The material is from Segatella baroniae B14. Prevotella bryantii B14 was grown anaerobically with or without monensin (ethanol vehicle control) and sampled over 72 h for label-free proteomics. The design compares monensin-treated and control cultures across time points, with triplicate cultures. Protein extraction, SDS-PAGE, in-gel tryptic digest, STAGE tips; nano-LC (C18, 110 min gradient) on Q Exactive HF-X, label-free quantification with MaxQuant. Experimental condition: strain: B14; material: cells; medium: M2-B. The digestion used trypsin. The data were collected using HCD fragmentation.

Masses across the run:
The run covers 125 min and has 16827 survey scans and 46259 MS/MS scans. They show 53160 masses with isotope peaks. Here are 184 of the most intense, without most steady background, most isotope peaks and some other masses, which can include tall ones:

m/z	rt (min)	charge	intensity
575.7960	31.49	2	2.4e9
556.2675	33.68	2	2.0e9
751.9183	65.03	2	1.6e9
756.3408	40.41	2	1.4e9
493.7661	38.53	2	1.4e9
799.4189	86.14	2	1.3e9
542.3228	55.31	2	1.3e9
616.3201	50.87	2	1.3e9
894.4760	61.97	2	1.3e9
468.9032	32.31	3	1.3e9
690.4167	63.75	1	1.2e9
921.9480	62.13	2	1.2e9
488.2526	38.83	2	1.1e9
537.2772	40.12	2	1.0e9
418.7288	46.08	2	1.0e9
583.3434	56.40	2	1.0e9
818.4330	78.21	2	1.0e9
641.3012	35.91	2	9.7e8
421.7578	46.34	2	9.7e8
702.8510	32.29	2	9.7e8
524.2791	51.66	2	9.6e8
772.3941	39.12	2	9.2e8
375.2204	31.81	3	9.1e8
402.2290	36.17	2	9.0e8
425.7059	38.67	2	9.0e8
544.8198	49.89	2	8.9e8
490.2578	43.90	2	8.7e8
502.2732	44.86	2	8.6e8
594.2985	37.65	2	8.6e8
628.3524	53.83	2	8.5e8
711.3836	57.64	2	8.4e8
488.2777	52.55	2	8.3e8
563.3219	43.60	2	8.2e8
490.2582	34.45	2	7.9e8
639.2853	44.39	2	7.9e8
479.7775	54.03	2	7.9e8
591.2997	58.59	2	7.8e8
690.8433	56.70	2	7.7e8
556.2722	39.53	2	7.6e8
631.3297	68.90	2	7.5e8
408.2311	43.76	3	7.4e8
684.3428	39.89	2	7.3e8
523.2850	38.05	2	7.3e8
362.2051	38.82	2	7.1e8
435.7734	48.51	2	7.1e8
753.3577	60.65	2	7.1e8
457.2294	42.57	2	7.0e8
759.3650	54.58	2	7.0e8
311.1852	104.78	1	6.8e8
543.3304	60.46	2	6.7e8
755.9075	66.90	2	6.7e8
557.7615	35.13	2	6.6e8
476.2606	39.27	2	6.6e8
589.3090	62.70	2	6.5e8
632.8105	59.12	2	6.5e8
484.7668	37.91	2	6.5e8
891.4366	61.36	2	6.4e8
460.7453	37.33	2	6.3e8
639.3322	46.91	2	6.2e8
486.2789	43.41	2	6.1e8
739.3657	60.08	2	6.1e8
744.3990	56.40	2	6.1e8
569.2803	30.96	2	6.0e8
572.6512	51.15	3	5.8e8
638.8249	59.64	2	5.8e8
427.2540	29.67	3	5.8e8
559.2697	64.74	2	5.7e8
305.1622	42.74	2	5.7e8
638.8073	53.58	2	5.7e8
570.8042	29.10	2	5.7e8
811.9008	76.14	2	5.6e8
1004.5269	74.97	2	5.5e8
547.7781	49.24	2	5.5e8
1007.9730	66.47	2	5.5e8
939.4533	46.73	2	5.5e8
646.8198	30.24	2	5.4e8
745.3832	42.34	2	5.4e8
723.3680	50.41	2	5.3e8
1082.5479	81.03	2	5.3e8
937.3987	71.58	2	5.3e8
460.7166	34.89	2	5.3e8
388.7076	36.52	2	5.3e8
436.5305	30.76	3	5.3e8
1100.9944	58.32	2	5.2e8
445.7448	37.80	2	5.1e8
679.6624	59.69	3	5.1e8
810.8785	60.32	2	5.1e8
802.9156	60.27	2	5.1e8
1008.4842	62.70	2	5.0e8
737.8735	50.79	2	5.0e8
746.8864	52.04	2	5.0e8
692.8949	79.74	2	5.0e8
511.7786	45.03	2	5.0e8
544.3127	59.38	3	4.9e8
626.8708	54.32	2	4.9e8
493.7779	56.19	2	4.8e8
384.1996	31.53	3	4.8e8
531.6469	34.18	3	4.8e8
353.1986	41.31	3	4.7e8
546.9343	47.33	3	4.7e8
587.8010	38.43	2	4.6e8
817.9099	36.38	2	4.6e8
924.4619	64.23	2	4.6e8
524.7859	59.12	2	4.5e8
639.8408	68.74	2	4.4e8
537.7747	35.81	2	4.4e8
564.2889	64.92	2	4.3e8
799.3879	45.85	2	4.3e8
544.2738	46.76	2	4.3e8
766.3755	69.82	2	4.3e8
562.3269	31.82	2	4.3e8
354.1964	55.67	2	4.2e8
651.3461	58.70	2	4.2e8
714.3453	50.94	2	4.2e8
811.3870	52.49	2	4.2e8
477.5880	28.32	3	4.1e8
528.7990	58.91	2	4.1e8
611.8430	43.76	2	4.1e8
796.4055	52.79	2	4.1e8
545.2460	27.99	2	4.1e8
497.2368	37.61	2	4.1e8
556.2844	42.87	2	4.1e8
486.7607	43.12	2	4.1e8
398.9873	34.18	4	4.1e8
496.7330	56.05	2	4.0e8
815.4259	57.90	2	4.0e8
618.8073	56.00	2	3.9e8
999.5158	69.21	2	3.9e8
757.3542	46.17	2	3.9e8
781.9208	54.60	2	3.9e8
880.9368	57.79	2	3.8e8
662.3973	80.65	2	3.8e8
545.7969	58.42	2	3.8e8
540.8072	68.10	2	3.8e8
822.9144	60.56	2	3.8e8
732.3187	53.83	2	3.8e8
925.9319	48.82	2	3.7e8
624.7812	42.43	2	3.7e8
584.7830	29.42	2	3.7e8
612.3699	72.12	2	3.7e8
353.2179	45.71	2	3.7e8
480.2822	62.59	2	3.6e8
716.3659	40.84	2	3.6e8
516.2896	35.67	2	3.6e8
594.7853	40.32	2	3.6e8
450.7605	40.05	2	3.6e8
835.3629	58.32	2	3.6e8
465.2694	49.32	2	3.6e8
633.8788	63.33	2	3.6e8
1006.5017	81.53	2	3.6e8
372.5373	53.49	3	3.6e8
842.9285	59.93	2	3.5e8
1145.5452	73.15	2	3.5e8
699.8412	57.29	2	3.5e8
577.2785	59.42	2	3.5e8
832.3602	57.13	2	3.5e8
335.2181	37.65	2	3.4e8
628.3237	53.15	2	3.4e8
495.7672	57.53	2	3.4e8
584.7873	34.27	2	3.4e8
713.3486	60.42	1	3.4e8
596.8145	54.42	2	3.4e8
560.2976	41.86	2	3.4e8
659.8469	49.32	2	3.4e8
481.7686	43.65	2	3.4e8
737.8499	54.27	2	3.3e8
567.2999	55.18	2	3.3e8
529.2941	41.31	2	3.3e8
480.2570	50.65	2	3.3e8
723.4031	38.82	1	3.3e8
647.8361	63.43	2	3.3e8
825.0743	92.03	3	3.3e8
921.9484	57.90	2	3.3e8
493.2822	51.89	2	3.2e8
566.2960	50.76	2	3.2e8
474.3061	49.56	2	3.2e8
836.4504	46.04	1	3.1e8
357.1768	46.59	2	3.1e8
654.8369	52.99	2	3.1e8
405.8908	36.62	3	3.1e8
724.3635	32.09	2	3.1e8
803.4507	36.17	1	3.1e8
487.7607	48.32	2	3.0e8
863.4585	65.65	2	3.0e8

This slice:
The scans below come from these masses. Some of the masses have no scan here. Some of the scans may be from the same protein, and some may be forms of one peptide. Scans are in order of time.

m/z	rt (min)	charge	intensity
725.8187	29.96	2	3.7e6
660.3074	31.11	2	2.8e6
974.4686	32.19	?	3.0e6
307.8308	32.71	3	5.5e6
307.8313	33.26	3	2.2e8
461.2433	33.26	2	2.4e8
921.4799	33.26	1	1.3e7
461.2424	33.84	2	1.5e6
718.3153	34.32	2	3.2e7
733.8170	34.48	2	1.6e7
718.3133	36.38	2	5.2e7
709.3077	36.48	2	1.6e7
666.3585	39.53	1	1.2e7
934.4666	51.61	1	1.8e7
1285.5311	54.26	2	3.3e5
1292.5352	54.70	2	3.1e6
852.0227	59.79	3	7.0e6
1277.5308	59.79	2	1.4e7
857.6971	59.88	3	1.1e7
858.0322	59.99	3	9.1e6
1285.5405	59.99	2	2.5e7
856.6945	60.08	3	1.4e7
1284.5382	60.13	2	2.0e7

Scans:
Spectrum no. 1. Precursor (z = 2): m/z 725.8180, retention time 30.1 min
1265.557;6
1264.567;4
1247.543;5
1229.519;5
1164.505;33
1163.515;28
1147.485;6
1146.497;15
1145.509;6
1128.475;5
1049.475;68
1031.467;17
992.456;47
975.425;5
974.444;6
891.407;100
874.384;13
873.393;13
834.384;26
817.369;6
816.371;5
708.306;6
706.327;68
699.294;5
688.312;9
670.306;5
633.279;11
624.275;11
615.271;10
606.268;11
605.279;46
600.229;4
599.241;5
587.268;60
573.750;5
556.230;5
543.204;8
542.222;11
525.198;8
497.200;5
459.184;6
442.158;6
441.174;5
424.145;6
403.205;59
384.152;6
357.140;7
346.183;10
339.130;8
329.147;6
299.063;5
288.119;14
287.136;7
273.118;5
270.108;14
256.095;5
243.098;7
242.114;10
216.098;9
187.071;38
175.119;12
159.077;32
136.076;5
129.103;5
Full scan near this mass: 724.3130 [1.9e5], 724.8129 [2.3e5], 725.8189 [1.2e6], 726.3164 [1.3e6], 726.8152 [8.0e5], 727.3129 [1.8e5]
Peak annotations: 159.077 = a2, 175.119 = y1, 187.071 = b2, 216.098 = TN internal, 270.108 = b3-H2O, 273.118 = TNG internal, 287.136 = ATN internal, 288.119 = b3, 346.183 = y3, 384.152 = b4-H2O, 403.205 = y4, 441.174 = b5-H2O, 442.158 = b5-NH3, 459.184 = b5, 542.222 = b6-H2O, 543.204 = b6-NH3, 573.750 = y11-NH3²⁺, 599.241 = b7-H2O, 600.229 = b7-NH3, 605.279 = y5, 624.275 = y12-NH3²⁺, 688.312 = y6-H2O, 706.327 = y6, 816.371 = y7-H2O, 834.384 = y7, 873.393 = y8-H2O, 874.384 = y8-NH3, 891.407 = y8, 974.444 = y9-H2O, 975.425 = y9-NH3, 992.456 = y9, 1031.467 = y10-H2O, 1049.475 = y10, 1145.509 = y11-H2O, 1146.497 = y11-NH3, 1163.515 = y11, 1247.543 = y12-NH3, 1264.567 = y12
Candidate peptides:
1) DATNGTGQTW(+15.99)GGNR (confidence 0.90)

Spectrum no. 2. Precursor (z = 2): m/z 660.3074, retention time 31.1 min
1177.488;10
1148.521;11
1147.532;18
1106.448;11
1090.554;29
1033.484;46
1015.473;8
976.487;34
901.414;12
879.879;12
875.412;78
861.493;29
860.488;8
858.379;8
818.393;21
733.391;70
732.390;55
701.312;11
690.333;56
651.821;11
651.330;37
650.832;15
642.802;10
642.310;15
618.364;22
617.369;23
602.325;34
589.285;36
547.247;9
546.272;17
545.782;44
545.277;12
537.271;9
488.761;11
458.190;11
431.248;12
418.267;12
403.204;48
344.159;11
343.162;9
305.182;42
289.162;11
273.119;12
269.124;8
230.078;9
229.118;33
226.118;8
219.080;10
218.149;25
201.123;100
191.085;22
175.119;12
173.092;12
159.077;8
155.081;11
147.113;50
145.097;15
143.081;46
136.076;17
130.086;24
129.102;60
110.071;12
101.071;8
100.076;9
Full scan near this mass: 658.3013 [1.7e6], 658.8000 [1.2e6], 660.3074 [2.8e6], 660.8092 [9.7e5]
Peak annotations: 101.071 = imm. Q, 145.097 = a2, 155.081 = b2-H2O, 173.092 = b2, 175.119 = y1, 269.124 = b3-H2O, 273.119 = TNG internal, 289.162 = y2, 344.159 = b4, 403.204 = y4, 589.285 = y5, 690.333 = y6, 818.393 = y7, 858.379 = y8-NH3, 875.412 = y8, 1015.473 = y10-H2O, 1033.484 = y10, 1147.532 = y11
Candidate peptides:
1) ATNGTGQTWGGNR (confidence 0.99)

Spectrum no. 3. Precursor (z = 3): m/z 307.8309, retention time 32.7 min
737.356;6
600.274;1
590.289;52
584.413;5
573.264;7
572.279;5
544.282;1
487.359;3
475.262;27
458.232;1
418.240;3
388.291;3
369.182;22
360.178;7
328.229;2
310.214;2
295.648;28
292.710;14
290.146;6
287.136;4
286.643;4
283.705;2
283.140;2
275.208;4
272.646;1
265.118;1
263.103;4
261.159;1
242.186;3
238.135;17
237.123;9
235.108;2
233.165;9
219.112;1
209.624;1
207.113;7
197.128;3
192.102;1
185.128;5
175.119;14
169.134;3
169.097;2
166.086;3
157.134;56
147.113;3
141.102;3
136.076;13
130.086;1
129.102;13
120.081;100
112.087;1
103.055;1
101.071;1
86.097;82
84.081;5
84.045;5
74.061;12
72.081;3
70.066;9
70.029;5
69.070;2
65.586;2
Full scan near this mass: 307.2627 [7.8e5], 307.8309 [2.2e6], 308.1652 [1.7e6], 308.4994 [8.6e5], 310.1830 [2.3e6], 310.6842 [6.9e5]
Peak annotations: 84.081 = imm. K-NH3, 86.097 = imm. L/I, 112.087 = imm. R-NH3, 120.081 = imm. F, 157.134 = a2, 175.119 = y1, 185.128 = b2, 209.624 = y3²⁺, 233.165 = IF-CO internal, 235.108 = FD-CO internal, 238.135 = y4²⁺, 261.159 = IF internal, 263.103 = FD internal, 286.643 = y5-H2O²⁺, 287.136 = y5-NH3²⁺, 290.146 = y2, 295.648 = y5²⁺, 360.178 = y6-H2O²⁺, 369.182 = y6²⁺, 418.240 = y3, 458.232 = y4-NH3, 475.262 = y4, 572.279 = y5-H2O, 573.264 = y5-NH3, 590.289 = y5, 737.356 = y6
Candidate peptides:
1) AIFDGKDR (confidence 0.99)

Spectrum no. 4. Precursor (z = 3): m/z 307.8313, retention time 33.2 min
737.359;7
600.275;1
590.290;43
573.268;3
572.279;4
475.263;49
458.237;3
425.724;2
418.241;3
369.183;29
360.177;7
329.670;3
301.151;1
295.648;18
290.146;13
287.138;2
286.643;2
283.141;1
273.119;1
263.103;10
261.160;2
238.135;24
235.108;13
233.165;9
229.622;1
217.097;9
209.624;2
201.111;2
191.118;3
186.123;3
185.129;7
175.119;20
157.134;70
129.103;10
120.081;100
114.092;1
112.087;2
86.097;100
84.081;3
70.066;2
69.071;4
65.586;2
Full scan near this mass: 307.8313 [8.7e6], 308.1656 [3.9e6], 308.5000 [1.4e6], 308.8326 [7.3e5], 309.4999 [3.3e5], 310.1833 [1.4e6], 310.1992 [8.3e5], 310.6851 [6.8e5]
The same precursor as scan 3. Recurring here: scan 3's y3, y3²⁺, y4, y4²⁺, y5, y5²⁺, y6 and y6²⁺.
Peak annotations: 84.081 = imm. K-NH3, 86.097 = imm. L/I, 112.087 = imm. R-NH3, 120.081 = imm. F, 157.134 = a2, 175.119 = y1, 185.129 = b2, 186.123 = GK internal, 201.111 = y3-NH3²⁺, 209.624 = y3²⁺, 229.622 = y4-NH3²⁺, 233.165 = IF-CO internal, 235.108 = FD-CO internal, 238.135 = y4²⁺, 261.160 = IF internal, 263.103 = FD internal, 273.119 = y2-NH3, 286.643 = y5-H2O²⁺, 287.138 = y5-NH3²⁺, 290.146 = y2, 295.648 = y5²⁺, 301.151 = DGK internal, 360.177 = y6-H2O²⁺, 369.183 = y6²⁺, 418.241 = y3, 425.724 = y7²⁺, 458.237 = y4-NH3, 475.263 = y4, 572.279 = y5-H2O, 573.268 = y5-NH3, 590.290 = y5, 737.359 = y6
Candidate peptides:
1) AIFDGKDR (confidence 0.99)

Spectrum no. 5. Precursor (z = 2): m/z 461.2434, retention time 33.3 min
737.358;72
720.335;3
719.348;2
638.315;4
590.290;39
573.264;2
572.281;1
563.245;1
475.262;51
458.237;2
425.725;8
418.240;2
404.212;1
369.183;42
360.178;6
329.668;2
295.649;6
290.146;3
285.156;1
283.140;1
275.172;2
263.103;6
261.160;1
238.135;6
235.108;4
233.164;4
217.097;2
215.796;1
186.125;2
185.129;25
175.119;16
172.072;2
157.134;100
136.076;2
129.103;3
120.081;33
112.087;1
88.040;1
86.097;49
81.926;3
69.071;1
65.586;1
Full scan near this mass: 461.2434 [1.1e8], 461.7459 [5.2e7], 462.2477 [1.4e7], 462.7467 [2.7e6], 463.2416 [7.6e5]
The same neutral mass as scan 4, at another charge and at about the same time. The peaks in common include scan 4's y3, y4, y4²⁺, y5, y5²⁺, y6, y6²⁺ and y7²⁺.
Peak annotations: 86.097 = imm. L/I, 88.040 = imm. D, 112.087 = imm. R-NH3, 120.081 = imm. F, 157.134 = a2, 175.119 = y1, 185.129 = b2, 186.125 = GK internal, 233.164 = IF-CO internal, 235.108 = FD-CO internal, 238.135 = y4²⁺, 261.160 = IF internal, 263.103 = FD internal, 290.146 = y2, 295.649 = y5²⁺, 360.178 = y6-H2O²⁺, 369.183 = y6²⁺, 418.240 = y3, 425.725 = y7²⁺, 458.237 = y4-NH3, 475.262 = y4, 572.281 = y5-H2O, 573.264 = y5-NH3, 590.290 = y5, 719.348 = y6-H2O, 720.335 = y6-NH3, 737.358 = y6
Candidate peptides:
1) AIFDGKDR (confidence 0.99)

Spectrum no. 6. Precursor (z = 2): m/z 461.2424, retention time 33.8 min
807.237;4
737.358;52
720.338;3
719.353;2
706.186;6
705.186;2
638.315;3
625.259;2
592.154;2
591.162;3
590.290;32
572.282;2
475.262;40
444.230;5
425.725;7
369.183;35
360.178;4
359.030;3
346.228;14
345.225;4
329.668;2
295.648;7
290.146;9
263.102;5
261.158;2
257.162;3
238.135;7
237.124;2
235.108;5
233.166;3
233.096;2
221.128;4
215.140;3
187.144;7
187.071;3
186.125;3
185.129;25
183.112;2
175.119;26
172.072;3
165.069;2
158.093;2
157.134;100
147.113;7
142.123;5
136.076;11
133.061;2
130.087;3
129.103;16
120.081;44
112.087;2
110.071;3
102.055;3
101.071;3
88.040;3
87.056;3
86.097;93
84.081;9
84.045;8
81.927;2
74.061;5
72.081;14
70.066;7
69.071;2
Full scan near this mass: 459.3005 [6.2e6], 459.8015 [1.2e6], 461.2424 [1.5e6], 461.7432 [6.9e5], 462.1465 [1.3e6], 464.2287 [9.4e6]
Same neutral mass as scan 3, in a different charge state. The peaks in common include that scan's y1, y2, y4, y4²⁺, y5, y5²⁺, y6 and y6²⁺.
Peak annotations: 84.081 = imm. K-NH3, 86.097 = imm. L/I, 88.040 = imm. D, 112.087 = imm. R-NH3, 120.081 = imm. F, 157.134 = a2, 158.093 = y1-NH3, 175.119 = y1, 185.129 = b2, 186.125 = GK internal, 233.166 = IF-CO internal, 235.108 = FD-CO internal, 238.135 = y4²⁺, 261.158 = IF internal, 263.102 = FD internal, 290.146 = y2, 295.648 = y5²⁺, 360.178 = y6-H2O²⁺, 369.183 = y6²⁺, 425.725 = y7²⁺, 475.262 = y4, 572.282 = y5-H2O, 590.290 = y5, 719.353 = y6-H2O, 720.338 = y6-NH3, 737.358 = y6
Candidate peptides:
1) AIFDGKDR (confidence 0.99)

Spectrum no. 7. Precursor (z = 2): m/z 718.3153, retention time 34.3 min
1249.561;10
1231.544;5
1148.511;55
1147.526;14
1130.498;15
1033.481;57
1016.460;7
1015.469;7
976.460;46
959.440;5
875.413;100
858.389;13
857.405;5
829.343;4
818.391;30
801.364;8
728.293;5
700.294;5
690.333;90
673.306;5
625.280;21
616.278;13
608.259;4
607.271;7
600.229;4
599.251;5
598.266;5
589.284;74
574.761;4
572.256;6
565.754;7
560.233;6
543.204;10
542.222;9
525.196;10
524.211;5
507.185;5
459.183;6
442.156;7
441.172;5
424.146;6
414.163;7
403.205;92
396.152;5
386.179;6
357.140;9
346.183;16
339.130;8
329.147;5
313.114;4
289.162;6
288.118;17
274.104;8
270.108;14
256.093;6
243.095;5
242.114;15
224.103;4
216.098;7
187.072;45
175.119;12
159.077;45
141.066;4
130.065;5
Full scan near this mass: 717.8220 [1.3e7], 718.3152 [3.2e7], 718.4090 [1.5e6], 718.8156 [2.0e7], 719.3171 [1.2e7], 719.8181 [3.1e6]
Against scan 1, the neutral mass is about 15.01 Da lighter. The peaks in common include scan 1's b2, b3, y1, y3 and y4. Shifted by that mass: scan 1's y11 to 1148.511, y12 to 1249.561.
Peak annotations: 159.077 = a2, 175.119 = y1, 187.072 = b2, 216.098 = GTG internal, 256.093 = TN(+0.98)G-H2O internal, 270.108 = b3-H2O, 274.104 = TN(+0.98)G internal, 288.118 = b3, 289.162 = y2, 346.183 = y3, 386.179 = y4-NH3, 403.205 = y4, 442.156 = b5-H2O, 543.204 = b6-H2O, 565.754 = y11-H2O²⁺, 572.256 = y5-NH3, 574.761 = y11²⁺, 589.284 = y5, 600.229 = b7-H2O, 616.278 = y12-H2O²⁺, 625.280 = y12²⁺, 673.306 = y6-NH3, 690.333 = y6, 801.364 = y7-NH3, 818.391 = y7, 857.405 = y8-H2O, 858.389 = y8-NH3, 875.413 = y8, 959.440 = y9-NH3, 976.460 = y9, 1015.469 = y10-H2O, 1016.460 = y10-NH3, 1033.481 = y10, 1130.498 = y11-H2O, 1148.511 = y11, 1231.544 = y12-H2O, 1249.561 = y12
Candidate peptides:
1) DATN(+0.98)GTGQTWGGNR (confidence 0.55)
2) DATNGTGQTWGGNR at M+1 (confidence 0.40)

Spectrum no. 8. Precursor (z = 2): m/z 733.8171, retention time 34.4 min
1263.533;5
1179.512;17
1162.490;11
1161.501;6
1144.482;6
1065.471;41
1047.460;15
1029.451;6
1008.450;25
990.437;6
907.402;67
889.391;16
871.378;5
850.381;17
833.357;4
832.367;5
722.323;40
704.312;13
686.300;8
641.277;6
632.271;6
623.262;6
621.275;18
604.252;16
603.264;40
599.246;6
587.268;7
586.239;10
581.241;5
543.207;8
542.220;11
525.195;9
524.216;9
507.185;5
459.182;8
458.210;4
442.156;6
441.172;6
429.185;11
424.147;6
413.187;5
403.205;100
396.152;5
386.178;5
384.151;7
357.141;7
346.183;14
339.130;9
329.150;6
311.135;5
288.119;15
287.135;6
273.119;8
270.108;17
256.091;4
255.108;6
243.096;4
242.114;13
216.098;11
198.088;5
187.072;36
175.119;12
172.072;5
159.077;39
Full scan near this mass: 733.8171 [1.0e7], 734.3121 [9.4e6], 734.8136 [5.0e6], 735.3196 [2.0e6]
Compared with scan 1, the neutral mass is about 16.00 Da heavier. Recurring here: scan 1's b2, b3, b5, y1, y3 and y4. Moved by the same mass: scan 1's y5 to 621.275, y6 to 722.323, y7 to 850.381, y8 to 907.402, y9 to 1008.450.
Peak annotations: 159.077 = a2, 172.072 = NG internal, 175.119 = y1, 187.072 = b2, 198.088 = TN-H2O internal, 216.098 = TN internal, 255.108 = TNG-H2O internal, 270.108 = b3-H2O, 273.119 = TNG internal, 287.135 = ATN internal, 288.119 = b3, 346.183 = y3, 384.151 = b4-H2O, 386.178 = y4-NH3, 403.205 = y4, 441.172 = b5-H2O, 442.156 = b5-NH3, 459.182 = b5, 542.220 = b6-H2O, 543.207 = b6-NH3, 599.246 = b7-H2O, 604.252 = y5-NH3, 621.275 = y5, 632.271 = y12-NH3²⁺, 704.312 = y6-H2O, 722.323 = y6, 832.367 = y7-H2O, 833.357 = y7-NH3, 850.381 = y7, 889.391 = y8-H2O, 907.402 = y8, 990.437 = y9-H2O, 1008.450 = y9, 1047.460 = y10-H2O, 1065.471 = y10, 1161.501 = y11-H2O, 1162.490 = y11-NH3, 1179.512 = y11, 1263.533 = y12-NH3
Candidate peptides:
1) DATNGTGQTW(+31.99)GGNR (confidence 0.90)

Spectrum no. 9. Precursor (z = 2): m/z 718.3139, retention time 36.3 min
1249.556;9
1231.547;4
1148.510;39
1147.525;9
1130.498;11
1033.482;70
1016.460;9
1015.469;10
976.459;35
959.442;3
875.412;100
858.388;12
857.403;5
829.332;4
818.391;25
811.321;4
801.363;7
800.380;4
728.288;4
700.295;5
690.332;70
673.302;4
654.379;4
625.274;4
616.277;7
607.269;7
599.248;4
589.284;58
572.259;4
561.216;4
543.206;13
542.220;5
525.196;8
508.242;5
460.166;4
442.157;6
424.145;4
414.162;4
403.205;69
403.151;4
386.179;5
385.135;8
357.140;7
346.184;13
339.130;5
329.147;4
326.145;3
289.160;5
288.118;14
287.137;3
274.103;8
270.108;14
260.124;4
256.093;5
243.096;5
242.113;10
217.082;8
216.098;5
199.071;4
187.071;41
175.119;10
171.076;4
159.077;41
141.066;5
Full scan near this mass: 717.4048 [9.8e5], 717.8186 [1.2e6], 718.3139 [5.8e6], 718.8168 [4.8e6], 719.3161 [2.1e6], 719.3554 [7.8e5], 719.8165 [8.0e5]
Relative to scan 1, the neutral mass is about 15.01 Da lighter. Shared peaks include that scan's b2, b3, y1, y3 and y4. Moved by the same mass: that scan's y11 to 1148.510, y12 to 1249.556.
Peak annotations: 159.077 = a2, 175.119 = y1, 187.071 = b2, 199.071 = TN(+0.98)-H2O internal, 216.098 = GTG internal, 217.082 = TN(+0.98) internal, 256.093 = TN(+0.98)G-H2O internal, 260.124 = a3, 270.108 = b3-H2O, 274.103 = TN(+0.98)G internal, 287.137 = TGQ internal, 288.118 = b3, 289.160 = y2, 346.184 = y3, 385.135 = b4-H2O, 386.179 = y4-NH3, 403.205 = y4, 442.157 = b5-H2O, 460.166 = b5, 508.242 = y10-H2O²⁺, 543.206 = b6-H2O, 561.216 = b6, 572.259 = y5-NH3, 589.284 = y5, 616.277 = y12-H2O²⁺, 673.302 = y6-NH3, 690.332 = y6, 728.288 = b8-H2O, 800.380 = y7-H2O, 801.363 = y7-NH3, 818.391 = y7, 829.332 = b9-H2O, 857.403 = y8-H2O, 858.388 = y8-NH3, 875.412 = y8, 959.442 = y9-NH3, 976.459 = y9, 1015.469 = y10-H2O, 1016.460 = y10-NH3, 1033.482 = y10, 1130.498 = y11-H2O, 1148.510 = y11, 1231.547 = y12-H2O, 1249.556 = y12
Candidate peptides:
1) DATN(+0.98)GTGQTWGGNR (confidence 0.99)

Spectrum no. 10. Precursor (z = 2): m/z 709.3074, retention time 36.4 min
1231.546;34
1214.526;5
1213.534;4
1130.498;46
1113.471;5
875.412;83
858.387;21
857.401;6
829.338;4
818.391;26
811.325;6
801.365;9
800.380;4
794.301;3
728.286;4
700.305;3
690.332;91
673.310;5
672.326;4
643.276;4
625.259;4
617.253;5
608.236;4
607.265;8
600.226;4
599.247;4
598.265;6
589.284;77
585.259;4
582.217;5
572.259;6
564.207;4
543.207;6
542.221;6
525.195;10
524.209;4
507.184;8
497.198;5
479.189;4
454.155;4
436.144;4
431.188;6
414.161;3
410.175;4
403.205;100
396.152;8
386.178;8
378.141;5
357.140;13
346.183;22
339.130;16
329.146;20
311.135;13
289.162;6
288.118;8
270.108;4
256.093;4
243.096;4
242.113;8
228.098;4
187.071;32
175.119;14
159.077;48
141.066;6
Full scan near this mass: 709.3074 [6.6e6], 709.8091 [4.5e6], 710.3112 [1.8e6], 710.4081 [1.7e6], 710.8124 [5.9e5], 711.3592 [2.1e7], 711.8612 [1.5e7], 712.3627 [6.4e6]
Against scan 9, the neutral mass is about 18.01 Da lighter. Recurring here: scan 9's y1, y2, y3, y4, y5, y6, y7 and y8. Moved by the same mass: that scan's b6 to 543.207, y11 to 1130.498, y12 to 1231.546.
Peak annotations: 159.077 = a2, 175.119 = y1, 187.071 = b2, 256.093 = TN(-17.03)G internal, 270.108 = b3-H2O, 288.118 = b3, 289.162 = y2, 346.183 = y3, 357.140 = TN(-17.03)GT internal, 386.178 = y4-NH3, 403.205 = y4, 525.195 = b6-H2O, 543.207 = b6, 572.259 = y5-NH3, 582.217 = b7-H2O, 589.284 = y5, 600.226 = b7, 607.265 = y12-H2O²⁺, 643.276 = y13-NH3²⁺, 672.326 = y6-H2O, 673.310 = y6-NH3, 690.332 = y6, 700.305 = precursor-H2O²⁺, 728.286 = b8, 800.380 = y7-H2O, 801.365 = y7-NH3, 811.325 = b9-H2O, 818.391 = y7, 829.338 = b9, 857.401 = y8-H2O, 858.387 = y8-NH3, 875.412 = y8, 1113.471 = y11-NH3, 1130.498 = y11, 1213.534 = y12-H2O, 1214.526 = y12-NH3, 1231.546 = y12
Candidate peptides:
1) DATN(-17.03)GTGQTWGGNR (confidence 0.70)
2) something unlisted (confidence 0.30)

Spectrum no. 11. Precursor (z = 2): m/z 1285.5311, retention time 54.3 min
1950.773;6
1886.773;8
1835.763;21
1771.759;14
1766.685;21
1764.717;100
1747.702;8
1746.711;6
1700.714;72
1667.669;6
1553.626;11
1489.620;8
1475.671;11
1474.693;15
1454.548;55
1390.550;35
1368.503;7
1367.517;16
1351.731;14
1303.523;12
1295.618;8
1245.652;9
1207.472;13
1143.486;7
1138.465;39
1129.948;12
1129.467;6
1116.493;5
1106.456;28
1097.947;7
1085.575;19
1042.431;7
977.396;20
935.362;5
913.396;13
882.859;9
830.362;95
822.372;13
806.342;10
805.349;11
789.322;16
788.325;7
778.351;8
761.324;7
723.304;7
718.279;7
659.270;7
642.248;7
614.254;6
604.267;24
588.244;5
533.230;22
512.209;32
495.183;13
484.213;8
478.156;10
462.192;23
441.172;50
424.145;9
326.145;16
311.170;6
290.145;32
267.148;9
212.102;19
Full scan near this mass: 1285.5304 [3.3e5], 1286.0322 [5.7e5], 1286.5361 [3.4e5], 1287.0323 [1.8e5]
Peak annotations: 212.102 = PN internal, 267.148 = a2, 290.145 = y2, 311.170 = PNV internal, 326.145 = PNN internal, 441.172 = PNND internal, 462.192 = y4, 478.156 = SC(+57.02)TE internal, 512.209 = PNNDA internal, 533.230 = y5, 604.267 = y6, 718.279 = b6-NH3, 778.351 = a7, 788.325 = b7-H2O, 789.322 = b7-NH3, 806.342 = b7, 830.362 = y8, 882.859 = y16²⁺, 913.396 = y9-CH4SO, 977.396 = y9, 1106.456 = y21-CH4SO²⁺, 1129.467 = y21-H2O²⁺, 1129.948 = y21-NH3²⁺, 1138.465 = y21²⁺, 1143.486 = y11-CH4SO, 1303.523 = y12-CH4SO, 1367.517 = y12, 1390.550 = y13-CH4SO, 1454.548 = y13, 1489.620 = y14-CH4SO, 1553.626 = y14, 1667.669 = y15, 1700.714 = y16-CH4SO, 1746.711 = y16-H2O, 1747.702 = y16-NH3, 1764.717 = y16, 1771.759 = y17-CH4SO, 1835.763 = y17, 1886.773 = y18-CH4SO, 1950.773 = y18
Candidate peptides:
1) FFPNNDAPNVSC(+57.02)TEM(+15.99)PEAAGDDR (confidence 0.99)

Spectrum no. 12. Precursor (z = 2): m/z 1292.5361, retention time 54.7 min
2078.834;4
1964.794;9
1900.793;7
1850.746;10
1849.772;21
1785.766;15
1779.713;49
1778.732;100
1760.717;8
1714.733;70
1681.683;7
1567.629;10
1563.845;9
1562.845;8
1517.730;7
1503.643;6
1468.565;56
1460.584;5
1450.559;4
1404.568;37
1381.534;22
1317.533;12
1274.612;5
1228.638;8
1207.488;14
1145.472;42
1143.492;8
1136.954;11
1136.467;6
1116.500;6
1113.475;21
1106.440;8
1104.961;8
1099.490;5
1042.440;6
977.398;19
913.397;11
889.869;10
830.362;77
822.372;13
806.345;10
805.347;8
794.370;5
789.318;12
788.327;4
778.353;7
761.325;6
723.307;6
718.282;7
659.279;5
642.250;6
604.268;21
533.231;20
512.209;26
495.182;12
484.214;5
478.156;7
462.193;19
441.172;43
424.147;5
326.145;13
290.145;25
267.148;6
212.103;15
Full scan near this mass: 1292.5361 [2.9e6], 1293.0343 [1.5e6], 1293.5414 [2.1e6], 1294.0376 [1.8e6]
Compared with scan 11, this peptide measures about 14.01 Da heavier. The peaks in common include that scan's b7, y2, y4, y5, y6, y8 and y9. Moved by the same mass: scan 11's y12 to 1381.534, y13 to 1468.565, y14 to 1567.629, y15 to 1681.683, y16 to 1778.732.
Peak annotations: 212.103 = PN internal, 267.148 = a2, 290.145 = y2, 326.145 = PNN internal, 441.172 = PNND internal, 462.193 = y4, 512.209 = PNNDA internal, 533.231 = y5, 604.268 = y6, 718.282 = b6-NH3, 778.353 = a7, 789.318 = b7-NH3, 806.345 = b7, 830.362 = y8, 889.869 = y16²⁺, 913.397 = y9-CH4SO, 977.398 = y9, 1042.440 = y10-CH4SO, 1099.490 = b10-NH3, 1106.440 = y10, 1113.475 = y21-CH4SO²⁺, 1116.500 = b10, 1136.467 = y21-H2O²⁺, 1136.954 = y21-NH3²⁺, 1143.492 = y11-CH4SO, 1145.472 = y21²⁺, 1207.488 = y11, 1317.533 = y12-CH4SO, 1381.534 = y12, 1404.568 = y13-CH4SO, 1450.559 = y13-H2O, 1468.565 = y13, 1503.643 = y14-CH4SO, 1567.629 = y14, 1681.683 = y15, 1714.733 = y16-CH4SO, 1760.717 = y16-H2O, 1778.732 = y16, 1785.766 = y17-CH4SO, 1849.772 = y17, 1900.793 = y18-CH4SO, 1964.794 = y18, 2078.834 = y19
Candidate peptides:
1) FFPNNDAPNVSC(+71.04)TEM(+15.99)PEAAGDDR (confidence 0.90)

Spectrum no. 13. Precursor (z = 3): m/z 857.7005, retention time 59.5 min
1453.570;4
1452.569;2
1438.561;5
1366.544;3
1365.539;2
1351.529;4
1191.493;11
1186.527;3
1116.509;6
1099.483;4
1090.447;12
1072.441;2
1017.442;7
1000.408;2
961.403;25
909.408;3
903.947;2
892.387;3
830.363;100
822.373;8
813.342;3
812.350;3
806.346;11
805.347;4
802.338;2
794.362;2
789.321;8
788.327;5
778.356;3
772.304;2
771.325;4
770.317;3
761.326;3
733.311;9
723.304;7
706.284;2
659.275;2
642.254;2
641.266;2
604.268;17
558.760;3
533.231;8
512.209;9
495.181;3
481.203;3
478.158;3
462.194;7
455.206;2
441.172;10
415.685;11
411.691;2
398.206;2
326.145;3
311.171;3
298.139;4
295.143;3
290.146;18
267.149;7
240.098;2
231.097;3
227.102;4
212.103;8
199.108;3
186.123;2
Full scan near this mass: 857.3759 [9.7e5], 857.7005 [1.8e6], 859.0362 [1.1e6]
Peak annotations: 199.108 = PE-CO internal, 212.103 = PN internal, 227.102 = PE internal, 231.097 = TE internal, 267.149 = a2, 290.146 = y2, 295.143 = b2, 298.139 = PEA internal, 326.145 = PNN internal, 398.206 = AP(+15.99)NV internal, 415.685 = y8²⁺, 441.172 = PNND internal, 462.194 = y4, 478.158 = SC(+57.02)TE internal, 481.203 = y9²⁺, 512.209 = PNNDA internal, 533.231 = y5, 604.268 = y6, 733.311 = y7, 778.356 = a7, 789.321 = b7-NH3, 806.346 = b7, 812.350 = y8-H2O, 813.342 = y8-NH3, 830.363 = y8, 961.403 = y9, 1072.441 = y10-H2O, 1090.447 = y10, 1191.493 = y11, 1351.529 = y12, 1438.561 = y13
Candidate peptides:
1) FFPNNDAP(+15.99)NVSC(+57.02)TEMPEAAGDDR at M+1 (confidence 0.90)

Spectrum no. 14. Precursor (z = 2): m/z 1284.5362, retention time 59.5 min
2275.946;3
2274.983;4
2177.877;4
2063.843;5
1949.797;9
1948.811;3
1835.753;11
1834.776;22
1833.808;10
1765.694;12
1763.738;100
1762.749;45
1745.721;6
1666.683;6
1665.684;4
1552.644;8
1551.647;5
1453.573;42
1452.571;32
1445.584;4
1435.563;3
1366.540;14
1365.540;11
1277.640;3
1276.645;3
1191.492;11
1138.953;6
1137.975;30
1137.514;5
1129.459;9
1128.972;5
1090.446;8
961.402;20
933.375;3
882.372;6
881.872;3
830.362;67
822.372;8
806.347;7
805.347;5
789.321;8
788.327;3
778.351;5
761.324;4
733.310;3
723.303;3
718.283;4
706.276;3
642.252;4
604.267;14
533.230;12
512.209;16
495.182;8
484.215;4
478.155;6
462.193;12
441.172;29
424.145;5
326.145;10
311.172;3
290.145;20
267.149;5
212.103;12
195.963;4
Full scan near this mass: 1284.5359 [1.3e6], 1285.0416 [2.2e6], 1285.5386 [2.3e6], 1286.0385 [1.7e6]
Compared with scan 12, this peptide measures about 16.00 Da lighter. Shared peaks include scan 12's b7, y2, y4, y5, y6 and y8. Moved by the same mass: that scan's y9 to 961.402, y10 to 1090.446, y11 to 1191.492, y12 to 1365.540, y13 to 1452.571.
Peak annotations: 212.103 = PN internal, 267.149 = a2, 290.145 = y2, 311.172 = PNV internal, 326.145 = PNN internal, 441.172 = PNND internal, 462.193 = y4, 512.209 = PNNDA internal, 533.230 = y5, 604.267 = y6, 718.283 = b6-NH3, 733.310 = y7, 778.351 = a7, 789.321 = b7-NH3, 806.347 = b7, 830.362 = y8, 881.872 = y16²⁺, 882.372 = y16²⁺ isotope, 961.402 = y9, 1090.446 = y10, 1191.492 = y11, 1365.540 = y12, 1366.540 = y12 isotope, 1452.571 = y13, 1453.573 = y13 isotope, 1551.647 = y14, 1552.644 = y14 isotope, 1665.684 = y15, 1666.683 = y15 isotope, 1745.721 = y16-NH3, 1762.749 = y16, 1948.811 = y18
Candidate peptides:
1) FFPNNDAPNVSC(+71.04)TEMPEAAGDDR (confidence 0.90)

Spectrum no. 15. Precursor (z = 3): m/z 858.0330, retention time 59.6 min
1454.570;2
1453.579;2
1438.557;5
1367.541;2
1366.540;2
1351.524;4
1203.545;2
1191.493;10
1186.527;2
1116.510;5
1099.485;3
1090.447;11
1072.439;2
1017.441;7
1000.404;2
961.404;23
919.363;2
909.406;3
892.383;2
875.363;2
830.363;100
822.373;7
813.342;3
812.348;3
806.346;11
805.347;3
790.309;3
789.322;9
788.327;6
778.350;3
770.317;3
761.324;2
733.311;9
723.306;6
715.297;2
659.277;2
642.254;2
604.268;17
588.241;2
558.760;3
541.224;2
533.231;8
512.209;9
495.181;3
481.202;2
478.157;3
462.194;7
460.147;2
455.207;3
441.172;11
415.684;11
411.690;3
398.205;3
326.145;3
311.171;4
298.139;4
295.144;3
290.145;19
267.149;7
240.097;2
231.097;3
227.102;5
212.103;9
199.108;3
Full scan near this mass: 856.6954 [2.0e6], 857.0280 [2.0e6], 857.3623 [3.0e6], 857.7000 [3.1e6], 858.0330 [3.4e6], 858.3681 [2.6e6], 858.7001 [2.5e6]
Peak annotations: 199.108 = PE-CO internal, 212.103 = PN internal, 227.102 = PE internal, 231.097 = TE internal, 267.149 = a2, 290.145 = y2, 295.144 = b2, 298.139 = PEA internal, 326.145 = PNN internal, 398.205 = AP(+15.99)NV internal, 415.684 = y8²⁺, 441.172 = PNND internal, 462.194 = y4, 478.157 = SC(+57.02)TE internal, 481.202 = y9²⁺, 512.209 = PNNDA internal, 533.231 = y5, 541.224 = PEAAGD internal, 604.268 = y6, 715.297 = y7-H2O, 733.311 = y7, 778.350 = a7, 789.322 = b7-NH3, 806.346 = b7, 812.348 = y8-H2O, 813.342 = y8-NH3, 830.363 = y8, 961.404 = y9, 1072.439 = y10-H2O, 1090.447 = y10, 1191.493 = y11, 1351.524 = y12, 1438.557 = y13
Candidate peptides:
1) FFPNNDAP(+15.99)NVSC(+57.02)TEMPEAAGDDR at M+2 (confidence 0.90)

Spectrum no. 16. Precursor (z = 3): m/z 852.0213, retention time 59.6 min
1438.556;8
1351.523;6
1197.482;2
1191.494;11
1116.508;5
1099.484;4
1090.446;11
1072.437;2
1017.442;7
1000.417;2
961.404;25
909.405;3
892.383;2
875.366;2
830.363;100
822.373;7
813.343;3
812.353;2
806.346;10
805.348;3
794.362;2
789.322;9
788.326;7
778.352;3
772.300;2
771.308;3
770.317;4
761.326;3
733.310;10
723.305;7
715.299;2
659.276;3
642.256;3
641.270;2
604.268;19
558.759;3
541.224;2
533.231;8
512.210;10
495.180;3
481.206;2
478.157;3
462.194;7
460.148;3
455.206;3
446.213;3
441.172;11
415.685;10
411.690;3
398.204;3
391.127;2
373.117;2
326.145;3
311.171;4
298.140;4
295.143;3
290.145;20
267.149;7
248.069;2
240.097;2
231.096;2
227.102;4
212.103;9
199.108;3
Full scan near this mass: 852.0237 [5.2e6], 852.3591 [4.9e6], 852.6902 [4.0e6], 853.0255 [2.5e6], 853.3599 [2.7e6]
Compared with scan 14, the neutral mass is about 14.02 Da lighter. Shared peaks include that scan's y4, y5, y6, y7, y8, y9, y10 and y11. Shifted by that mass: scan 14's y12 to 1351.523, y13 to 1438.556.
Peak annotations: 199.108 = PE-CO internal, 212.103 = PN internal, 227.102 = PE internal, 231.096 = TE internal, 248.069 = SC(+57.02) internal, 267.149 = a2, 290.145 = y2, 295.143 = b2, 298.140 = PEA internal, 311.171 = PNV internal, 326.145 = PNN internal, 373.117 = C(+57.02)TE-H2O internal, 391.127 = C(+57.02)TE internal, 398.204 = PNVS internal, 415.685 = y8²⁺, 441.172 = PNND internal, 462.194 = y4, 478.157 = SC(+57.02)TE internal, 481.206 = y9²⁺, 512.210 = PNNDA internal, 533.231 = y5, 541.224 = PEAAGD internal, 604.268 = y6, 715.299 = y7-H2O, 733.310 = y7, 778.352 = a7, 789.322 = b7-NH3, 806.346 = b7, 812.353 = y8-H2O, 813.343 = y8-NH3, 830.363 = y8, 961.404 = y9, 1000.417 = b9-NH3, 1017.442 = b9, 1072.437 = y10-H2O, 1090.446 = y10, 1099.484 = b10-NH3, 1116.508 = b10, 1191.494 = y11, 1351.523 = y12, 1438.556 = y13
Candidate peptides:
1) FFPNNDAPNVSC(+57.02)TEMPEAAGDDR (confidence 0.99)

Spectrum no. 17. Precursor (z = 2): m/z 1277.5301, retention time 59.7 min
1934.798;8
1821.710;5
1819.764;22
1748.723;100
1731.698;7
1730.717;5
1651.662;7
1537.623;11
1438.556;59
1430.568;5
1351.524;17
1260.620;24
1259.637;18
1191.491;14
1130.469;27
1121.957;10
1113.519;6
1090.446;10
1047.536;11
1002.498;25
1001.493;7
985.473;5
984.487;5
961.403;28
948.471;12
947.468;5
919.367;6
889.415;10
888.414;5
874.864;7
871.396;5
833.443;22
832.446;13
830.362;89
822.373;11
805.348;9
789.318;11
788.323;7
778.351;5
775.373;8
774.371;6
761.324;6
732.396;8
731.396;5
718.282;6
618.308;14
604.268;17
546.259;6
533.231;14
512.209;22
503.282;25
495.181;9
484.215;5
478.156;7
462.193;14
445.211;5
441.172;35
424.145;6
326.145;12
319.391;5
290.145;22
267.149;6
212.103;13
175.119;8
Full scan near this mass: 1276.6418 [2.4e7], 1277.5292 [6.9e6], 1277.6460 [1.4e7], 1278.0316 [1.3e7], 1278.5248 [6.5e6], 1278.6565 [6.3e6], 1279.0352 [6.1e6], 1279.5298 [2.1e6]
The same neutral mass as scan 16, in a different charge state and at about the same time. Recurring here: scan 16's y5, y6, y8, y9, y10, y11, y12 and y13.
Peak annotations: 175.119 = y1, 212.103 = PN internal, 267.149 = a2, 290.145 = y2, 326.145 = PNN internal, 441.172 = PNND internal, 462.193 = y4, 478.156 = SC(+57.02)TE internal, 512.209 = PNNDA internal, 533.231 = y5, 604.268 = y6, 718.282 = b6-NH3, 789.318 = b7-NH3, 830.362 = y8, 874.864 = y16²⁺, 961.403 = y9, 1090.446 = y10, 1121.957 = y21-NH3²⁺, 1130.469 = y21²⁺, 1191.491 = y11, 1351.524 = y12, 1438.556 = y13, 1537.623 = y14, 1651.662 = y15, 1730.717 = y16-H2O, 1731.698 = y16-NH3, 1748.723 = y16, 1819.764 = y17, 1934.798 = y18
Candidate peptides:
1) FFPNNDAPNVSC(+57.02)TEMPEAAGDDR (confidence 0.99)

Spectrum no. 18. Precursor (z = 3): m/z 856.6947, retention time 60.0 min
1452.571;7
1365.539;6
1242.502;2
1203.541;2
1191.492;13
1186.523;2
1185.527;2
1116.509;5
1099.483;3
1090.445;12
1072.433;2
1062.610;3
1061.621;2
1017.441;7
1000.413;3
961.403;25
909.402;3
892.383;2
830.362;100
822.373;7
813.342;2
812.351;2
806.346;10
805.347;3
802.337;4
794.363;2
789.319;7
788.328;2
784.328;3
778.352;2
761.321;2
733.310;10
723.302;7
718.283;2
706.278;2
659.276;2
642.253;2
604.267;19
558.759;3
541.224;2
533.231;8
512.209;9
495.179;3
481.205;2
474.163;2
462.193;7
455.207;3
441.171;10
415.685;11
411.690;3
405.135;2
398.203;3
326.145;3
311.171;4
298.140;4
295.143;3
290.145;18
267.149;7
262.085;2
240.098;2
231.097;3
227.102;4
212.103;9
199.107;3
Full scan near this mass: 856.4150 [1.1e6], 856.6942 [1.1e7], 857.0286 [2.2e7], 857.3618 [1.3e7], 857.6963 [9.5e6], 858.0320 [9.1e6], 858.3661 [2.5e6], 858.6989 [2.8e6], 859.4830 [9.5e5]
The same neutral mass as scan 14, in a different charge state and at about the same time. Recurring here: scan 14's y6, y7, y8, y9, y10, y11, y12 and y13.
Peak annotations: 199.107 = PE-CO internal, 212.103 = PN internal, 227.102 = PE internal, 231.097 = TE internal, 262.085 = SC(+71.04) internal, 267.149 = a2, 290.145 = y2, 295.143 = b2, 298.140 = PEA internal, 311.171 = PNV internal, 326.145 = PNN internal, 398.203 = PNVS internal, 415.685 = y8²⁺, 441.171 = PNND internal, 462.193 = y4, 481.205 = y9²⁺, 512.209 = PNNDA internal, 533.231 = y5, 541.224 = PEAAGD internal, 604.267 = y6, 718.283 = b6-NH3, 733.310 = y7, 778.352 = a7, 788.328 = b7-H2O, 789.319 = b7-NH3, 806.346 = b7, 812.351 = y8-H2O, 813.342 = y8-NH3, 830.362 = y8, 961.403 = y9, 1000.413 = b9-NH3, 1017.441 = b9, 1072.433 = y10-H2O, 1090.445 = y10, 1099.483 = b10-NH3, 1116.509 = b10, 1185.527 = b11-H2O, 1186.523 = b11-NH3, 1191.492 = y11, 1203.541 = b11, 1365.539 = y12, 1452.571 = y13
Candidate peptides:
1) FFPNNDAPNVSC(+71.04)TEMPEAAGDDR (confidence 0.90)

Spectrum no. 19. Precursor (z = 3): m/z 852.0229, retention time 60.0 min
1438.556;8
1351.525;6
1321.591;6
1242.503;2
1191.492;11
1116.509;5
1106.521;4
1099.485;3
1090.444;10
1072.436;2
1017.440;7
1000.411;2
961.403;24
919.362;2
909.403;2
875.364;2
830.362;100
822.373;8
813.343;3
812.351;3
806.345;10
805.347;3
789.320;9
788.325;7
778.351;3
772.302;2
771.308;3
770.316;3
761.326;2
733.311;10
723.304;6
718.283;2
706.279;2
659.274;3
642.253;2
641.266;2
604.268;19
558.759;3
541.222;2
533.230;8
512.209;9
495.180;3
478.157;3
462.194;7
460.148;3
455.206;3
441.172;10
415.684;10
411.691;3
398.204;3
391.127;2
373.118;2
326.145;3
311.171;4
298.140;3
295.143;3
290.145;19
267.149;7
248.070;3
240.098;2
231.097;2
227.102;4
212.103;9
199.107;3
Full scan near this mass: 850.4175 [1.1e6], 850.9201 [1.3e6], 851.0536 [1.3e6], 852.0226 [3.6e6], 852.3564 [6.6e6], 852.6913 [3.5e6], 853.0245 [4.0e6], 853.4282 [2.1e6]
The same neutral mass as scan 17, at another charge and at about the same time. Recurring here: scan 17's y5, y6, y8, y9, y10, y11, y12 and y13.
Peak annotations: 199.107 = PE-CO internal, 212.103 = PN internal, 227.102 = PE internal, 231.097 = TE internal, 248.070 = SC(+57.02) internal, 267.149 = a2, 290.145 = y2, 295.143 = b2, 298.140 = PEA internal, 311.171 = PNV internal, 326.145 = PNN internal, 373.118 = C(+57.02)TE-H2O internal, 391.127 = C(+57.02)TE internal, 398.204 = PNVS internal, 415.684 = y8²⁺, 441.172 = PNND internal, 462.194 = y4, 478.157 = SC(+57.02)TE internal, 512.209 = PNNDA internal, 533.230 = y5, 541.222 = PEAAGD internal, 604.268 = y6, 718.283 = b6-NH3, 733.311 = y7, 778.351 = a7, 789.320 = b7-NH3, 806.345 = b7, 812.351 = y8-H2O, 813.343 = y8-NH3, 830.362 = y8, 961.403 = y9, 1000.411 = b9-NH3, 1017.440 = b9, 1072.436 = y10-H2O, 1090.444 = y10, 1099.485 = b10-NH3, 1116.509 = b10, 1191.492 = y11, 1351.525 = y12, 1438.556 = y13
Candidate peptides:
1) FFPNNDAPNVSC(+57.02)TEMPEAAGDDR (confidence 0.99)

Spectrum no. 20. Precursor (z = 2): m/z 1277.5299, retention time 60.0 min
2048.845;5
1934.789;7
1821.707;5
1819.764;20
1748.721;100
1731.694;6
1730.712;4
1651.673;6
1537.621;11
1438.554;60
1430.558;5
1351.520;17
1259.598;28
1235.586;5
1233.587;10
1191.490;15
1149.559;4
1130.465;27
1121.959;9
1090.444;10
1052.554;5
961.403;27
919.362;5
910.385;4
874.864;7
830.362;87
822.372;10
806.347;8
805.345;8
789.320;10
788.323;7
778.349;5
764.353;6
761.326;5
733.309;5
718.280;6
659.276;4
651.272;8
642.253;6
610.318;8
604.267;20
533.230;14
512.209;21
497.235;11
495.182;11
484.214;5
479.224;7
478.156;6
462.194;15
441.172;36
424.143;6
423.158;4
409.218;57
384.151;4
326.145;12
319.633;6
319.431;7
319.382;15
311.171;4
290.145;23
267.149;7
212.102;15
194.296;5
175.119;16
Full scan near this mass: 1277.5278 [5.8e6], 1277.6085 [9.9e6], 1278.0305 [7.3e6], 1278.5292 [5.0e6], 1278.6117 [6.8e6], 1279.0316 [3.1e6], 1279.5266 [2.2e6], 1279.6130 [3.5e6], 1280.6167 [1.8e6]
Same precursor as scan 17 and at about the same time. Recurring here: scan 17's y13, y14, y15, y16, y16²⁺, y17, y18 and y21²⁺.
Peak annotations: 175.119 = y1, 212.102 = PN internal, 267.149 = a2, 290.145 = y2, 311.171 = PNV internal, 326.145 = PNN internal, 441.172 = PNND internal, 462.194 = y4, 478.156 = SC(+57.02)TE internal, 512.209 = PNNDA internal, 533.230 = y5, 604.267 = y6, 659.276 = PNVSC(+57.02)T internal, 718.280 = b6-NH3, 733.309 = y7, 778.349 = a7, 789.320 = b7-NH3, 806.347 = b7, 830.362 = y8, 874.864 = y16²⁺, 910.385 = y17²⁺, 961.403 = y9, 1090.444 = y10, 1121.959 = y21-NH3²⁺, 1130.465 = y21²⁺, 1191.490 = y11, 1351.520 = y12, 1438.554 = y13, 1537.621 = y14, 1651.673 = y15, 1730.712 = y16-H2O, 1731.694 = y16-NH3, 1748.721 = y16, 1819.764 = y17, 1934.789 = y18
Candidate peptides:
1) FFPNNDAPNVSC(+57.02)TEMPEAAGDDR (confidence 0.99)

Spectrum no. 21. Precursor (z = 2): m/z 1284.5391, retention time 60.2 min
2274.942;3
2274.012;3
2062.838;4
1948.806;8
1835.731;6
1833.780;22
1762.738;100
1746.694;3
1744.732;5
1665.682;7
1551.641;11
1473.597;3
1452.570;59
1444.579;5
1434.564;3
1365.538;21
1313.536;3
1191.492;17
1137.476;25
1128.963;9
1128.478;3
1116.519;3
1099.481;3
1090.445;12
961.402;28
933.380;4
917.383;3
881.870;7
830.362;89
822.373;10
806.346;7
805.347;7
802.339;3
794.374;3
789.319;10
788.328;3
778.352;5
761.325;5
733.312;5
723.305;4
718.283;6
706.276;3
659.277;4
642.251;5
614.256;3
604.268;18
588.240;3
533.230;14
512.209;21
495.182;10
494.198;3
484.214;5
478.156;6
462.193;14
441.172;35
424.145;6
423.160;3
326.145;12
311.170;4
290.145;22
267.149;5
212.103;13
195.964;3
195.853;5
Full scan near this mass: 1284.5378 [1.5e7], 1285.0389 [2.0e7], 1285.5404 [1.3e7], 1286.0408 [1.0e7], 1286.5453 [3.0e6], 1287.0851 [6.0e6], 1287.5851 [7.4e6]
Same neutral mass as scan 18, in a different charge state and at about the same time. The peaks in common include scan 18's y6, y7, y8, y9, y10, y11, y12 and y13.
Peak annotations: 212.103 = PN internal, 267.149 = a2, 290.145 = y2, 311.170 = PNV internal, 326.145 = PNN internal, 441.172 = PNND internal, 462.193 = y4, 512.209 = PNNDA internal, 533.230 = y5, 604.268 = y6, 718.283 = b6-NH3, 733.312 = y7, 778.352 = a7, 788.328 = b7-H2O, 789.319 = b7-NH3, 806.346 = b7, 830.362 = y8, 881.870 = y16²⁺, 917.383 = y17²⁺, 961.402 = y9, 1090.445 = y10, 1099.481 = b10-NH3, 1116.519 = b10, 1128.963 = y21-NH3²⁺, 1137.476 = y21²⁺, 1191.492 = y11, 1365.538 = y12, 1434.564 = y13-H2O, 1452.570 = y13, 1551.641 = y14, 1665.682 = y15, 1744.732 = y16-H2O, 1762.738 = y16, 1833.780 = y17, 1948.806 = y18, 2062.838 = y19
Candidate peptides:
1) FFPNNDAPNVSC(+71.04)TEMPEAAGDDR (confidence 0.90)

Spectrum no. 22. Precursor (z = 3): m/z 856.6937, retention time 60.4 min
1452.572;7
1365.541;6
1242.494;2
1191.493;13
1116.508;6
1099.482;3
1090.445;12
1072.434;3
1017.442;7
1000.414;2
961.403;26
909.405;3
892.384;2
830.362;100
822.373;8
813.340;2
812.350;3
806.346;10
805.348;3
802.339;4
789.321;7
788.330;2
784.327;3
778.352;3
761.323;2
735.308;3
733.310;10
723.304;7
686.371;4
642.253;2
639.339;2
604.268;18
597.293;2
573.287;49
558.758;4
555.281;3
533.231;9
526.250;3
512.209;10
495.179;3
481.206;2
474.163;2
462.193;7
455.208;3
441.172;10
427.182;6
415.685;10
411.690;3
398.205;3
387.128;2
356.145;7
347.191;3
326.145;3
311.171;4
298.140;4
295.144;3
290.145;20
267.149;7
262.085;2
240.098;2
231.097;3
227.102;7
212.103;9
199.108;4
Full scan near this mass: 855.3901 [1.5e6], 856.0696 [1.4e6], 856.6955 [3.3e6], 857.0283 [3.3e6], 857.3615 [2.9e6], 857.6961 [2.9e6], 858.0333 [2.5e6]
Same neutral mass as scan 14, in a different charge state. Shared peaks include scan 14's y6, y7, y8, y9, y10, y11, y12 and y13.
Peak annotations: 199.108 = PE-CO internal, 212.103 = PN internal, 227.102 = PE internal, 231.097 = TE internal, 262.085 = SC(+71.04) internal, 267.149 = a2, 290.145 = y2, 295.144 = b2, 298.140 = PEA internal, 311.171 = PNV internal, 326.145 = PNN internal, 398.205 = PNVS internal, 415.685 = y8²⁺, 441.172 = PNND internal, 462.193 = y4, 481.206 = y9²⁺, 512.209 = PNNDA internal, 533.231 = y5, 604.268 = y6, 733.310 = y7, 735.308 = b6, 778.352 = a7, 788.330 = b7-H2O, 789.321 = b7-NH3, 806.346 = b7, 812.350 = y8-H2O, 813.340 = y8-NH3, 830.362 = y8, 961.403 = y9, 1000.414 = b9-NH3, 1017.442 = b9, 1072.434 = y10-H2O, 1090.445 = y10, 1099.482 = b10-NH3, 1116.508 = b10, 1191.493 = y11, 1365.541 = y12, 1452.572 = y13
Candidate peptides:
1) FFPNNDAPNVSC(+71.04)TEMPEAAGDDR (confidence 0.90)

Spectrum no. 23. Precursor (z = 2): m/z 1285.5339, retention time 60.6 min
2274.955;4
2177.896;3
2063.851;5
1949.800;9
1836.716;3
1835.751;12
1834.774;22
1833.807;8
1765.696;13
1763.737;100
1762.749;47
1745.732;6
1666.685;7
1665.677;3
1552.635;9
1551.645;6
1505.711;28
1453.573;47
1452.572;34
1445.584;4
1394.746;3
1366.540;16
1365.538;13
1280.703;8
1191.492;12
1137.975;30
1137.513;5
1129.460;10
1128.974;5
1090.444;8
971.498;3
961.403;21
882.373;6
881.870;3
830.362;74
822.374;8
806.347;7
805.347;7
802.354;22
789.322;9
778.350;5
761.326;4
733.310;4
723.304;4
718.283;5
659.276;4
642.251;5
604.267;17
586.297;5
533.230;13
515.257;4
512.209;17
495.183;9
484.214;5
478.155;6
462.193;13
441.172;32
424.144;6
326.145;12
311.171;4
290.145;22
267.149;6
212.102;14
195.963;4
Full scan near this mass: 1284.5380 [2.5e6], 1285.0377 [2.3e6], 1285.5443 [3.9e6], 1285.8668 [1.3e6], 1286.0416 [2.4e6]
Same precursor as scan 11, but 6 min later. A modification may sit on another residue here, which would move the fragments between the two sites. Recurring here: scan 11's b7, y2, y4, y5, y6, y8 and y17.
Peak annotations: 267.149 = a2, 290.145 = y2, 326.145 = PNN internal, 441.172 = PNND internal, 462.193 = y4, 478.155 = SC(+57.02)TE internal, 512.209 = PNNDA internal, 533.230 = y5, 604.267 = y6, 718.283 = b6-NH3, 733.310 = y7, 778.350 = a7, 789.322 = b7-NH3, 806.347 = b7, 830.362 = y8, 961.403 = y9, 1090.444 = y10, 1129.460 = y21-H2O²⁺, 1191.492 = y11, 1835.751 = y17
Candidate peptides:
1) FFPNNDAP(+15.99)NVSC(+57.02)TEMPEAAGDDR (confidence 0.98)

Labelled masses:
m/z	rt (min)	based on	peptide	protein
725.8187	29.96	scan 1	DATNGTGQTW(+15.99)GGNR	Outer membrane protein (D8DXY2)
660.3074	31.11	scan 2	ATNGTGQTWGGNR	Outer membrane protein (D8DXY2)
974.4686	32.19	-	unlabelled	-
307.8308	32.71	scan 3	AIFDGKDR	Outer membrane protein (D8DXY2)
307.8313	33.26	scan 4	AIFDGKDR	Outer membrane protein (D8DXY2)
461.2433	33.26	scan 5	AIFDGKDR	Outer membrane protein (D8DXY2)
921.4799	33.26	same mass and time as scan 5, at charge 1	AIFDGKDR	Outer membrane protein (D8DXY2)
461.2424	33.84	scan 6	AIFDGKDR	Outer membrane protein (D8DXY2)
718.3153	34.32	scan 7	DATN(+0.98)GTGQTWGGNR (uncertain)	Outer membrane protein (D8DXY2)
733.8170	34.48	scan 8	DATNGTGQTW(+31.99)GGNR	Outer membrane protein (D8DXY2)
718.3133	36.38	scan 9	DATN(+0.98)GTGQTWGGNR	Outer membrane protein (D8DXY2)
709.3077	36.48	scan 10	DATN(-17.03)GTGQTWGGNR (uncertain)	Outer membrane protein (D8DXY2), if the peptide is right
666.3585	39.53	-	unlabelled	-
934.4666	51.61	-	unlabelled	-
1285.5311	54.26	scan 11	FFPNNDAPNVSC(+57.02)TEM(+15.99)PEAAGDDR	Outer membrane protein (D8DXY2)
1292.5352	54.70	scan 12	FFPNNDAPNVSC(+71.04)TEM(+15.99)PEAAGDDR	Outer membrane protein (D8DXY2)
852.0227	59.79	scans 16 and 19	FFPNNDAPNVSC(+57.02)TEMPEAAGDDR	Outer membrane protein (D8DXY2)
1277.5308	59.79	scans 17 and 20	FFPNNDAPNVSC(+57.02)TEMPEAAGDDR	Outer membrane protein (D8DXY2)
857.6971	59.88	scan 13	FFPNNDAP(+15.99)NVSC(+57.02)TEMPEAAGDDR at M+1	Outer membrane protein (D8DXY2)
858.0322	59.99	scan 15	FFPNNDAP(+15.99)NVSC(+57.02)TEMPEAAGDDR at M+2	Outer membrane protein (D8DXY2)
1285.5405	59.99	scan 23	FFPNNDAP(+15.99)NVSC(+57.02)TEMPEAAGDDR	Outer membrane protein (D8DXY2)
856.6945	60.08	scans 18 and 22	FFPNNDAPNVSC(+71.04)TEMPEAAGDDR	Outer membrane protein (D8DXY2)
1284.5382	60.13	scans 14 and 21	FFPNNDAPNVSC(+71.04)TEMPEAAGDDR	Outer membrane protein (D8DXY2)

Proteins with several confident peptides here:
- Scans 1, 2, 3, 4, 5, 6, 7, 8, 9, 11, 12, 13, 14, 15, 16, 17, 18, 19, 20, 21, 22 and 23: 4 peptides of Outer membrane protein (PBR_0331, D8DXY2, Segatella baroniae). These scans cover residues 324-337 and 346-376 of its 537 residues. Scan 10 may belong here too.